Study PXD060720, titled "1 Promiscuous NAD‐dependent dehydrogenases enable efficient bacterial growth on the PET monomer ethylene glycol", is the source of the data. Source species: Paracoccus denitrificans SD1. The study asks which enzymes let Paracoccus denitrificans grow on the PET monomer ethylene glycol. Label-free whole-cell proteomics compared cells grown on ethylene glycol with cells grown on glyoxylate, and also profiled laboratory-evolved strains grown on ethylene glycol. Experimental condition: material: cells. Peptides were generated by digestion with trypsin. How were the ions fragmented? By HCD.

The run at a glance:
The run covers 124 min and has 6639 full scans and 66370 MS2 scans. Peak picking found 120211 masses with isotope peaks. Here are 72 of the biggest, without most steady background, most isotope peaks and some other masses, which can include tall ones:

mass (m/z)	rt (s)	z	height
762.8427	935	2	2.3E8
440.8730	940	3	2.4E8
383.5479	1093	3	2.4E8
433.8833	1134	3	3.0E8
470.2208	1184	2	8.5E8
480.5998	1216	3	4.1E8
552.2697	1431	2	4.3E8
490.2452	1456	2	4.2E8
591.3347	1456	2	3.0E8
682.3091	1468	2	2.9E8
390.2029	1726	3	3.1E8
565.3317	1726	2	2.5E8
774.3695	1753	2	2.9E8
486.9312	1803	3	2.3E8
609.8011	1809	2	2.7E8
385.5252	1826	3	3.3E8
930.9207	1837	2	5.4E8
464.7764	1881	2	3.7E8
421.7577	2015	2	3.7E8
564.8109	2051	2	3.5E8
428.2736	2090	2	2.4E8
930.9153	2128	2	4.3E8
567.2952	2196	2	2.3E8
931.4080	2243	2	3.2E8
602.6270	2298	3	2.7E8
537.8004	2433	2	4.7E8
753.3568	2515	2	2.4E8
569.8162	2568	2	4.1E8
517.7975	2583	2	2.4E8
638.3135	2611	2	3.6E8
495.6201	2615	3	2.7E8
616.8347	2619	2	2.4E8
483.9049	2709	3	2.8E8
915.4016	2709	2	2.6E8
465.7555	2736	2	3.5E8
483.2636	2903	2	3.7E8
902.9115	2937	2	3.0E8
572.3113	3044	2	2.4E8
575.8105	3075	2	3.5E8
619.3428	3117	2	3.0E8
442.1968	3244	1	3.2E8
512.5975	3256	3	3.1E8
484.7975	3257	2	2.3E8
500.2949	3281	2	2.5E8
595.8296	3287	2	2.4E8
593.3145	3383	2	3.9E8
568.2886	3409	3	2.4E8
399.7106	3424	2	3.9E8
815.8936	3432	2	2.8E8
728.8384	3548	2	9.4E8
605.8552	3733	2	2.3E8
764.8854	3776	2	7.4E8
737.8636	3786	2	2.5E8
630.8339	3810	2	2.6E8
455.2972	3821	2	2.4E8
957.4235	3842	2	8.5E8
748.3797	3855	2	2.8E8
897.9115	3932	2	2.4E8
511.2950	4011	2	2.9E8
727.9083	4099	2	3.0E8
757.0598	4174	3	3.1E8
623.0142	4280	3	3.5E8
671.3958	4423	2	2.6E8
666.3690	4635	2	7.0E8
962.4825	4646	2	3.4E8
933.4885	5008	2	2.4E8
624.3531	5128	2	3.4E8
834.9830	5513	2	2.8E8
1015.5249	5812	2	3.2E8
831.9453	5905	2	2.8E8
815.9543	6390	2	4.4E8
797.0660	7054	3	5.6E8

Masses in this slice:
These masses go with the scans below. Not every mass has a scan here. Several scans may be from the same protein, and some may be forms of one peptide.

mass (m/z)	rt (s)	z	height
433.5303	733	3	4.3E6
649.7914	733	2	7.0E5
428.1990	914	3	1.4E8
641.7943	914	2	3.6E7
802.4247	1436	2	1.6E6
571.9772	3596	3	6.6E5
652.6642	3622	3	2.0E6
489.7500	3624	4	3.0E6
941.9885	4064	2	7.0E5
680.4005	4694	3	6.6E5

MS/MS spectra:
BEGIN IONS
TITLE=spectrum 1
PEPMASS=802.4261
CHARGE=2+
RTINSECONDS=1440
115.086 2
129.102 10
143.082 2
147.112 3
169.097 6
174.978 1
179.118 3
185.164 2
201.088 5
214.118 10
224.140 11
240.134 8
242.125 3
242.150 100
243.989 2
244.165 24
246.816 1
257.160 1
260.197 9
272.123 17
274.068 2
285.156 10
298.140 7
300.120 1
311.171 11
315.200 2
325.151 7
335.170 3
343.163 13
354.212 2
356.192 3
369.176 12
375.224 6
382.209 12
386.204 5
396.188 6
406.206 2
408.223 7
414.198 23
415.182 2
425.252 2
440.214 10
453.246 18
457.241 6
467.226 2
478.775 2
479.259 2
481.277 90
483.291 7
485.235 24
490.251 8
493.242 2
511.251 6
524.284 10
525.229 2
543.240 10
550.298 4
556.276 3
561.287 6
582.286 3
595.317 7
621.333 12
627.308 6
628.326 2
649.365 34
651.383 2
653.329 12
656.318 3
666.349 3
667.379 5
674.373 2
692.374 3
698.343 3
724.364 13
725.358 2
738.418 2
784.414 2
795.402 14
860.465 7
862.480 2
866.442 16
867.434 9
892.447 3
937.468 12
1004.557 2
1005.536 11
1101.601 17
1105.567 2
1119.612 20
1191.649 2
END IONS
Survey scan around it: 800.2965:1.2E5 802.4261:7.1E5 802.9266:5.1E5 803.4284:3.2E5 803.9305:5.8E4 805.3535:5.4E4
Peak annotations: none made
Call: no reliable match

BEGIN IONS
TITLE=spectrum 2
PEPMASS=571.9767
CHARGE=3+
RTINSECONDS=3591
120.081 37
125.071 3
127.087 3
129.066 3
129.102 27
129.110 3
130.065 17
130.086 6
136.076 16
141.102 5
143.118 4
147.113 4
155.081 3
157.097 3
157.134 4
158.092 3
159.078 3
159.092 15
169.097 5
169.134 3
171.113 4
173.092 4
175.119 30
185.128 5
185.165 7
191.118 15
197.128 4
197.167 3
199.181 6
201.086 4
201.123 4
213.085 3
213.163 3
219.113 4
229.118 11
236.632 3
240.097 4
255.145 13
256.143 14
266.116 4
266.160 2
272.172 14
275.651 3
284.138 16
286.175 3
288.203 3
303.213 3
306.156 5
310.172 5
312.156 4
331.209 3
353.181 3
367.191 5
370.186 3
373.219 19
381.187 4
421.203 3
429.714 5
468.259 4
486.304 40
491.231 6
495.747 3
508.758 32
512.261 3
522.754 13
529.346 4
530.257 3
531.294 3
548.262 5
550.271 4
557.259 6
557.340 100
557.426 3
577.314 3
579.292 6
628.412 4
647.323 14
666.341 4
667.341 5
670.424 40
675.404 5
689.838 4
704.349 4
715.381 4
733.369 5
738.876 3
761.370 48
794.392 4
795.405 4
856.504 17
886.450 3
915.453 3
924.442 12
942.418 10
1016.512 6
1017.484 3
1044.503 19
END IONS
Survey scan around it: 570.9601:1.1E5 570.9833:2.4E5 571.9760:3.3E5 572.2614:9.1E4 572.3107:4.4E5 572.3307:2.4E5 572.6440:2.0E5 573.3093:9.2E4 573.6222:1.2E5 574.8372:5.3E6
Peak annotations:
| m/z | ion |
|---|---|
| 175.12 | y1+ +R |
| 272.17 | y2+ +P |
| 373.22 | y3+ +T |
| 486.30 | y4+ +I |
| 557.34 | y5+ +A |
| 670.42 | y6+ +I |
| 856.50 | y7+ +W |
| 169.10 | b2+ +PA |
| 306.16 | b3+ +H |
| 491.23 | b5+ +GQ |
| 548.26 | b6+ +G |
| 647.32 | b7+ +V |
| 704.35 | b8+ +G |
| 761.37 | b9+ +G |
| 381.19 | b9++ |
| 429.71 | b10++ +P |
| 1044.50 | b11+ +W |
| 522.75 | b11++ |
| 579.29 | b12++ +I |
| 158.09 | y1-NH3+ |
| 255.15 | y2-NH3+ |
| 266.12 | b6-NH3++ |
| 421.20 | b10-NH3++ |
| 141.10 | a2+ |
| 733.37 | a9+ |
| 1016.51 | a11+ |
| 127.09 | int GP-CO |
| 129.10 | int GV-CO |
| 155.08 | int GP |
| 157.10 | int GV |
| 157.13 | int IA-CO |
| 185.13 | int IA |
| 256.14 | int PW-CO |
| 284.14 | int PW |
| 286.18 | int AIT |
| 468.26 | int PWIA |
| 159.09 | imm. W |
Call: PAHGQGVGGPWIAITPR (0.99)
From: Glutamine amidotransferase domain-containing protein (Pden_3905, A1B8X7)

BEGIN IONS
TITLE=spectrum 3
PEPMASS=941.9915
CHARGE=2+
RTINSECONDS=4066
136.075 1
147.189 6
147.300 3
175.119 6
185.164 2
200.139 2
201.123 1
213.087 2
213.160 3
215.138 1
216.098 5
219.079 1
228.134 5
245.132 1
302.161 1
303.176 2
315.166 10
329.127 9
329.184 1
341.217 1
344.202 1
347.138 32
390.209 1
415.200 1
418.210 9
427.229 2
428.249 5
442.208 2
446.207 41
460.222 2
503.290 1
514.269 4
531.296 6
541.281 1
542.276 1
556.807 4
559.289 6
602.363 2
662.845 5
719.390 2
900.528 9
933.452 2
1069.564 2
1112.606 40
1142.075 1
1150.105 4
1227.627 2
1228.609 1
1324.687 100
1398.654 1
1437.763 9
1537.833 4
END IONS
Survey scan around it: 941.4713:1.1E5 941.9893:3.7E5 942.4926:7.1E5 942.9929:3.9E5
Peak annotations:
| m/z | ion |
|---|---|
| 175.12 | y1+ +R |
| 303.18 | y3+ +GA |
| 390.21 | y4+ +S |
| 503.29 | y5+ +L |
| 602.36 | y6+ +V |
| 900.53 | y9+ +AQV |
| 1112.61 | y11+ +PD |
| 556.81 | y11++ |
| 1227.63 | y12+ +D |
| 1324.69 | y13+ +P |
| 662.85 | y13++ |
| 1437.76 | y14+ +I |
| 719.39 | y14++ |
| 219.08 | b2+ +MS |
| 347.14 | b3+ +Q |
| 446.21 | b4+ +V |
| 559.29 | b5+ +I |
| 329.13 | b3-H2O+ |
| 541.28 | b5-H2O+ |
| 418.21 | a4+ |
| 531.30 | a5+ |
| 185.16 | int VI-CO |
| 200.14 | int QV-CO |
| 201.12 | int LS |
| 213.09 | int PD |
| 213.16 | int VI |
| 216.10 | int SQ |
| 228.13 | int QV |
| 315.17 | int SQV |
| 329.18 | int LSGA |
| 341.22 | int QVI |
| 428.25 | int SQVI |
Call: MSQVIPDPDAQVVLSGAR (0.99)
From: Glutamine amidotransferase domain-containing protein (Pden_3905, A1B8X7)

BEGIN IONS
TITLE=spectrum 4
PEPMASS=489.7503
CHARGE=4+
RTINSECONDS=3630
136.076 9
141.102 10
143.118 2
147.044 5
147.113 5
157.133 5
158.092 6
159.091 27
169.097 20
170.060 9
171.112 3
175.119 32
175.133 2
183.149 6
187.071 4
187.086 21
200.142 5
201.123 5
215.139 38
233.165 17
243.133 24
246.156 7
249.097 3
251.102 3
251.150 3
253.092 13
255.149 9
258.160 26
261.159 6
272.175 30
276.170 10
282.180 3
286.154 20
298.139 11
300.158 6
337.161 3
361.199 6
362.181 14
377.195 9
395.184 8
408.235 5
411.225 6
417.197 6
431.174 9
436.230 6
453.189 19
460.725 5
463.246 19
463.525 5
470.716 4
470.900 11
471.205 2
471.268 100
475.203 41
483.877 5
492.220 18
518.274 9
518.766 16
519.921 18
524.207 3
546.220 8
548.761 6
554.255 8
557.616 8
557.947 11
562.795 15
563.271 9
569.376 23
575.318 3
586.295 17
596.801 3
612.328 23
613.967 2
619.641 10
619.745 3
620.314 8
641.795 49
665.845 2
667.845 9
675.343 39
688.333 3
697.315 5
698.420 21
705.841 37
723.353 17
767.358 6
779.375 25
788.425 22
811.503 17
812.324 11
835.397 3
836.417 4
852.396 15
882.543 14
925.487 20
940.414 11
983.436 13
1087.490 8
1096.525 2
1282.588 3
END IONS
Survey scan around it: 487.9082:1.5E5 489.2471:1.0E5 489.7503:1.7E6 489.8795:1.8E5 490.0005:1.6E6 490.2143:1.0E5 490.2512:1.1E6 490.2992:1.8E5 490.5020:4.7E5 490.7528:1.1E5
Peak annotations:
| m/z | ion |
|---|---|
| 175.12 | y1+ +R |
| 246.16 | y2+ +A |
| 471.27 | y4+ +PQ |
| 586.30 | y5+ +D |
| 723.35 | y6+ +H |
| 362.18 | y6++ |
| 852.40 | y7+ +E |
| 983.44 | y8+ +M |
| 492.22 | y8++ |
| 1096.53 | y9+ +I |
| 548.76 | y9++ |
| 1282.59 | y11+ +GE |
| 641.80 | y11++ |
| 705.84 | y12++ +K |
| 470.90 | y12+++ |
| 779.38 | y13++ +F |
| 519.92 | y13+++ |
| 557.62 | y14+++ +I |
| 619.64 | y15+++ +W |
| 286.15 | b2+ +VW |
| 158.09 | y1-NH3+ |
| 258.16 | a2+ |
| 300.16 | int GEI |
| 159.09 | imm. W |
| 557.95 | y14+++ isotope |
Call: VWIFKGEIMEHDPQAR (0.99)
From: Small ribosomal subunit protein uS3 (rpsC, A1B033)

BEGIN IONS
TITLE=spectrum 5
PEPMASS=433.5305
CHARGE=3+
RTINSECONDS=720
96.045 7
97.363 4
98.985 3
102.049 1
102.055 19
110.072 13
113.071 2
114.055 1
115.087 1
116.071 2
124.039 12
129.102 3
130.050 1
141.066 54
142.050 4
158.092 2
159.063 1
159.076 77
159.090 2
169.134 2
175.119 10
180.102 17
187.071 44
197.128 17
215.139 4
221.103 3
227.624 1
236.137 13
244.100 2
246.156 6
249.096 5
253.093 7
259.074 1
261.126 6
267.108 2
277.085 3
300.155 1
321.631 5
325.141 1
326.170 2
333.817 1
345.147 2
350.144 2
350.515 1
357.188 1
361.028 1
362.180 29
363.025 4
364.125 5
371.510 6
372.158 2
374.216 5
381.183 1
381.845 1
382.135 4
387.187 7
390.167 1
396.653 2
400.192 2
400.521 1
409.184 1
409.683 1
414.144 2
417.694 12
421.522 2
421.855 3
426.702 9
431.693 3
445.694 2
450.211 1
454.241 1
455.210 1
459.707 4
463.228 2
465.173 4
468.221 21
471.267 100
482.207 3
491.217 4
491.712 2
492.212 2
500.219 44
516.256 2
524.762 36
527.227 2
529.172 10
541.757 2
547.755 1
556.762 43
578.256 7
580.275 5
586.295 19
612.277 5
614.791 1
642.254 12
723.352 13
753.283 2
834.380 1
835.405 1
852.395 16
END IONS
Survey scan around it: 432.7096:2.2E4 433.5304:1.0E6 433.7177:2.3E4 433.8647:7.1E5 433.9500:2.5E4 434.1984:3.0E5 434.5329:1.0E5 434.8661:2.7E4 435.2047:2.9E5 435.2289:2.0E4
Against scan 4, this peptide measures about 657.40 Da lighter. Shared peaks include scan 4's y1+, y2+, y4+, y5+, y6+, y6++ and y7+.
Peak annotations:
| m/z | ion |
|---|---|
| 175.12 | y1+ +R |
| 246.16 | y2+ +A |
| 374.22 | y3+ +Q |
| 471.27 | y4+ +P |
| 236.14 | y4++ |
| 586.30 | y5+ +D |
| 723.35 | y6+ +H |
| 362.18 | y6++ |
| 852.40 | y7+ +E |
| 426.70 | y7++ |
| 500.22 | y8++ +M[Oxidation] |
| 333.82 | y8+++ |
| 556.76 | y9++ +I |
| 371.51 | y9+++ |
| 187.07 | b2+ +GE |
| 300.16 | b3+ +I |
| 158.09 | y1-NH3+ |
| 357.19 | y3-NH3+ |
| 454.24 | y4-NH3+ |
| 227.62 | y4-NH3++ |
| 834.38 | y7-H2O+ |
| 417.69 | y7-H2O++ |
| 468.22 | y8-CH4SO++ |
| 491.22 | y8-H2O++ |
| 524.76 | y9-CH4SO++ |
| 547.76 | y9-H2O++ |
| 612.28 | y10-H2O++ |
| 159.08 | a2+ |
| 249.10 | int EH-H2O |
| 253.09 | int HD |
| 259.07 | int M[Oxidation]E-H2O |
| 261.13 | int IM[Oxidation] |
| 267.11 | int EH |
| 277.09 | int M[Oxidation]E |
| 350.14 | int HDP |
| 364.13 | int EHD-H2O |
| 372.16 | int EIM[Oxidation]-H2O |
| 382.14 | int EHD |
| 390.17 | int EIM[Oxidation] |
| 414.14 | int M[Oxidation]EH |
| 527.23 | int IM[Oxidation]EH |
| 529.17 | int M[Oxidation]EHD |
| 102.06 | imm. E |
| 110.07 | imm. H |
Call: GEIM[Oxidation]EHDPQAR (0.99)
From: Small ribosomal subunit protein uS3 (rpsC, A1B033)

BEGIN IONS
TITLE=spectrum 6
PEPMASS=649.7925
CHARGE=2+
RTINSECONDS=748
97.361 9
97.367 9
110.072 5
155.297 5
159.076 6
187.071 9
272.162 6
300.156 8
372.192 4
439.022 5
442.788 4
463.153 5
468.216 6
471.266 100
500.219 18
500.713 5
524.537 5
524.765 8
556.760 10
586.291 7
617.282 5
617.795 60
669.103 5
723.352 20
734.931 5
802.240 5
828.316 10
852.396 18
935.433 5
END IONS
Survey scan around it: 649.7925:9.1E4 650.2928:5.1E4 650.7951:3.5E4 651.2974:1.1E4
The same neutral mass as scan 5, at another charge and at about the same time. Recurring here: that scan's b2+, b3+, y4+, y5+, y6+, y7+, y8++ and y9++.
Peak annotations:
| m/z | ion |
|---|---|
| 471.27 | y4+ |
| 586.29 | y5+ +D |
| 723.35 | y6+ +H |
| 852.40 | y7+ +E |
| 500.22 | y8++ +M[Oxidation] |
| 556.76 | y9++ +I |
| 187.07 | b2+ +GE |
| 300.16 | b3+ +I |
| 828.32 | b7+ |
| 935.43 | y8-CH4SO+ |
| 468.22 | y8-CH4SO++ |
| 159.08 | a2+ |
| 272.16 | a3+ |
| 617.80 | precursor-CH4SO++ |
| 110.07 | imm. H |
Call: GEIM[Oxidation]EHDPQAR (0.99)
From: Small ribosomal subunit protein uS3 (rpsC, A1B033)

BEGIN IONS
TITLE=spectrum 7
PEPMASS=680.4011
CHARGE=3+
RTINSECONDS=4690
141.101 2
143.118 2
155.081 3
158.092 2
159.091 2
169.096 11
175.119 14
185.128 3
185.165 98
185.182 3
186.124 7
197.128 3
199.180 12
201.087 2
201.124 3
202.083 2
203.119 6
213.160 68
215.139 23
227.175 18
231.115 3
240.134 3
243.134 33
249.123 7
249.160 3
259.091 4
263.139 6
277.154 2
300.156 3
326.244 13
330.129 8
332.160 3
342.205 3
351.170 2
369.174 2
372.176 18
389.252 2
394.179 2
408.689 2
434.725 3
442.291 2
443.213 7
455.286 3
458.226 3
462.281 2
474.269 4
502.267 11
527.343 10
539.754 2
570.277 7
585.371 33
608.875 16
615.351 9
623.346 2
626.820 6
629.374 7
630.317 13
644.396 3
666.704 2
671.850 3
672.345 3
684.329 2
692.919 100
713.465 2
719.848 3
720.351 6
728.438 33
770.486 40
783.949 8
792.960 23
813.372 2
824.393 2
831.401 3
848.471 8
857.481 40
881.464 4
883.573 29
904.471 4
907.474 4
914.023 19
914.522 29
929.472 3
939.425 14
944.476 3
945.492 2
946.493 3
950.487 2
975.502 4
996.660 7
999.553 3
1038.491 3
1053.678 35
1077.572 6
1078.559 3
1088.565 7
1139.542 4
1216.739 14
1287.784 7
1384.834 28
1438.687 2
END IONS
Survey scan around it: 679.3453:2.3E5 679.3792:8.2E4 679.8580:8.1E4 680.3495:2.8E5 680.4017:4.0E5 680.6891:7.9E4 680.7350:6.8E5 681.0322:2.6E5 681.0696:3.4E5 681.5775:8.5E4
Peak annotations:
| m/z | ion |
|---|---|
| 175.12 | y1+ +R |
| 389.25 | y3+ +TI |
| 585.37 | y5+ +PV |
| 713.47 | y6+ +K |
| 770.49 | y7+ +G |
| 883.57 | y8+ +I |
| 442.29 | y8++ |
| 996.66 | y9+ +L |
| 1053.68 | y10+ +G |
| 527.34 | y10++ |
| 1216.74 | y11+ +Y |
| 608.88 | y11++ |
| 1287.78 | y12+ +A |
| 644.40 | y12++ |
| 1384.83 | y13+ +P |
| 692.92 | y13++ |
| 728.44 | y14++ +A |
| 792.96 | y15++ +E |
| 857.48 | y16++ +E |
| 914.02 | y17++ +I |
| 213.16 | b2+ +LV |
| 326.24 | b3+ +I |
| 455.29 | b4+ +E |
| 158.09 | y1-NH3+ |
| 186.12 | y3-H2O++ |
| 783.95 | y15-H2O++ |
| 848.47 | y16-H2O++ |
| 185.17 | a2+ |
| 141.10 | int AP-CO |
| 169.10 | int AP |
| 197.13 | int PV |
| 199.18 | int LI-CO |
| 201.09 | int EA |
| 201.12 | int VT |
| 215.14 | int TI |
| 227.18 | int LI |
| 240.13 | int APA |
| 243.13 | int IE |
| 259.09 | int EE |
| 330.13 | int EEA |
| 332.16 | int PAY |
| 342.21 | int VIE |
| 369.17 | int EAPA |
| 372.18 | int IEE |
| 443.21 | int IEEA |
| 502.27 | int PAYGL |
| 615.35 | int PAYGLI |
| 914.52 | y17++ isotope |
Call: LVIEEAPAYGLIGKPVTIR (0.99)
From: Glutamine amidotransferase domain-containing protein (Pden_3905, A1B8X7)

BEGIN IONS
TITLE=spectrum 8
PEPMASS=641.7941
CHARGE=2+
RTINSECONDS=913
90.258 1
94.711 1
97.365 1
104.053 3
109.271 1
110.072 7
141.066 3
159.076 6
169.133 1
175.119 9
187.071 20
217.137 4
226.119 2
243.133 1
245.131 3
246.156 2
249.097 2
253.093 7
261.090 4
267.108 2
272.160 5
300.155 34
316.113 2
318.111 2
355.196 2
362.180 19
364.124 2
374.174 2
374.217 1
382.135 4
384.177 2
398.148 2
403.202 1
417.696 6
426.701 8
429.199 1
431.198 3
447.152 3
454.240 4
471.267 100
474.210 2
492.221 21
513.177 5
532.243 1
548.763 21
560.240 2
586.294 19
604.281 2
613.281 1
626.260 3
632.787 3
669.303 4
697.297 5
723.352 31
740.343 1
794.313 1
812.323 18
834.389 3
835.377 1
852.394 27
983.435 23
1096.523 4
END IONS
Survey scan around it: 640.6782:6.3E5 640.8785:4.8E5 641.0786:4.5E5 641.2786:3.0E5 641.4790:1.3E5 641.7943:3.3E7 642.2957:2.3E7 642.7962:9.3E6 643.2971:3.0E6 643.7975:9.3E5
Compared with scan 5, this peptide measures about 16.00 Da lighter. The peaks in common include scan 5's y2+, y3+, y4+, y5+, y6+, y6++, y7+ and y7++. Shifted by that mass, divided by the ion's charge: that scan's y8++ to 492.22, y9++ to 548.76.
Peak annotations:
| m/z | ion |
|---|---|
| 175.12 | y1+ +R |
| 246.16 | y2+ +A |
| 374.22 | y3+ +Q |
| 471.27 | y4+ +P |
| 586.29 | y5+ +D |
| 723.35 | y6+ +H |
| 362.18 | y6++ |
| 852.39 | y7+ +E |
| 426.70 | y7++ |
| 983.44 | y8+ +M |
| 492.22 | y8++ |
| 1096.52 | y9+ +I |
| 548.76 | y9++ |
| 613.28 | y10++ +E |
| 187.07 | b2+ +GE |
| 300.16 | b3+ +I |
| 431.20 | b4+ +M |
| 560.24 | b5+ +E |
| 697.30 | b6+ +H |
| 812.32 | b7+ +D |
| 454.24 | y4-NH3+ |
| 834.39 | y7-H2O+ |
| 417.70 | y7-H2O++ |
| 604.28 | y10-H2O++ |
| 794.31 | b7-H2O+ |
| 159.08 | a2+ |
| 272.16 | a3+ |
| 403.20 | a4+ |
| 532.24 | a5+ |
| 669.30 | a6+ |
| 632.79 | precursor-H2O++ |
| 217.14 | int IM-CO |
| 226.12 | int PQ |
| 243.13 | int EI |
| 245.13 | int IM |
| 249.10 | int EH-H2O |
| 253.09 | int HD |
| 261.09 | int ME |
| 267.11 | int EH |
| 364.12 | int EHD-H2O |
| 374.17 | int EIM |
| 382.14 | int EHD |
| 398.15 | int MEH |
| 513.18 | int MEHD |
| 104.05 | imm. M |
| 110.07 | imm. H |
Call: GEIMEHDPQAR (0.99)
From: Small ribosomal subunit protein uS3 (rpsC, A1B033)

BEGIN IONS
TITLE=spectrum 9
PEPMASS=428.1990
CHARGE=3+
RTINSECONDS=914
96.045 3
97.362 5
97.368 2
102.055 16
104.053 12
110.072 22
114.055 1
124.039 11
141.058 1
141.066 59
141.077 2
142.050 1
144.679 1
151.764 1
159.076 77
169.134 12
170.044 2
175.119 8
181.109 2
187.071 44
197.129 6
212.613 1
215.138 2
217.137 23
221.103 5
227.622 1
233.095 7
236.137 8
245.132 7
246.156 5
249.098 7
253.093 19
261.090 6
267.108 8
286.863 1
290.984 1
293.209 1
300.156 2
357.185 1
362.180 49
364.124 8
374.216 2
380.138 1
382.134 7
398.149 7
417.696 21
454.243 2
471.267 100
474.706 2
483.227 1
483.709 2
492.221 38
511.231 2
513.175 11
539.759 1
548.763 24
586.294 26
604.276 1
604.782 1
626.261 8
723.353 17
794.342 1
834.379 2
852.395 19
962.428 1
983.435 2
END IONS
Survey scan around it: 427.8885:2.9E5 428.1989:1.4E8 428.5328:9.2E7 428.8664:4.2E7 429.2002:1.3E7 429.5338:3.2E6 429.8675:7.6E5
Same neutral mass as scan 8, at another charge and at about the same time. Shared peaks include that scan's y4+, y5+, y6+, y6++, y7+, y8+, y8++ and y9++.
Peak annotations:
| m/z | ion |
|---|---|
| 175.12 | y1+ +R |
| 246.16 | y2+ +A |
| 374.22 | y3+ +Q |
| 471.27 | y4+ +P |
| 236.14 | y4++ |
| 586.29 | y5+ +D |
| 723.35 | y6+ +H |
| 362.18 | y6++ |
| 852.40 | y7+ +E |
| 983.44 | y8+ +M |
| 492.22 | y8++ |
| 548.76 | y9++ +I |
| 187.07 | b2+ +GE |
| 300.16 | b3+ +I |
| 357.19 | y3-NH3+ |
| 454.24 | y4-NH3+ |
| 227.62 | y4-NH3++ |
| 834.38 | y7-H2O+ |
| 417.70 | y7-H2O++ |
| 483.71 | y8-NH3++ |
| 539.76 | y9-H2O++ |
| 604.28 | y10-H2O++ |
| 159.08 | a2+ |
| 217.14 | int IM-CO |
| 233.10 | int ME-CO |
| 245.13 | int IM |
| 249.10 | int EH-H2O |
| 253.09 | int HD |
| 261.09 | int ME |
| 267.11 | int EH |
| 364.12 | int EHD-H2O |
| 380.14 | int MEH-H2O |
| 382.13 | int EHD |
| 398.15 | int MEH |
| 511.23 | int IMEH |
| 513.18 | int MEHD |
| 102.06 | imm. E |
| 104.05 | imm. M |
| 110.07 | imm. H |
| 604.78 | y10-H2O++ isotope |
Call: GEIMEHDPQAR (0.99)
From: Small ribosomal subunit protein uS3 (rpsC, A1B033)

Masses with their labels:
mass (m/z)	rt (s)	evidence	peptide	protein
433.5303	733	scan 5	GEIM[Oxidation]EHDPQAR	rpsC
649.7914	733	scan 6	GEIM[Oxidation]EHDPQAR	rpsC
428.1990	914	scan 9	GEIMEHDPQAR	rpsC
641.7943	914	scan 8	GEIMEHDPQAR	rpsC
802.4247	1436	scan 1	no label	-
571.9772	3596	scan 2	PAHGQGVGGPWIAITPR	Glutamine amidotransferase domain-containing protein (A1B8X7)
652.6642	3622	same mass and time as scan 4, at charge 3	VWIFKGEIMEHDPQAR	rpsC
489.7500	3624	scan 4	VWIFKGEIMEHDPQAR	rpsC
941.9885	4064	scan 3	MSQVIPDPDAQVVLSGAR	Glutamine amidotransferase domain-containing protein (A1B8X7)
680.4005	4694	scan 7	LVIEEAPAYGLIGKPVTIR	Glutamine amidotransferase domain-containing protein (A1B8X7)

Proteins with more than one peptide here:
- Scans 2, 3 and 7: 3 peptides of Glutamine amidotransferase domain-containing protein (Pden_3905, A1B8X7). These scans cover residues 176-194, 449-466 and 642-658 of its 700 residues.
- Scans 4, 5, 6, 8 and 9: 2 peptides of Small ribosomal subunit protein uS3 (rpsC, A1B033). These scans cover residues 200-215 of its 240 residues.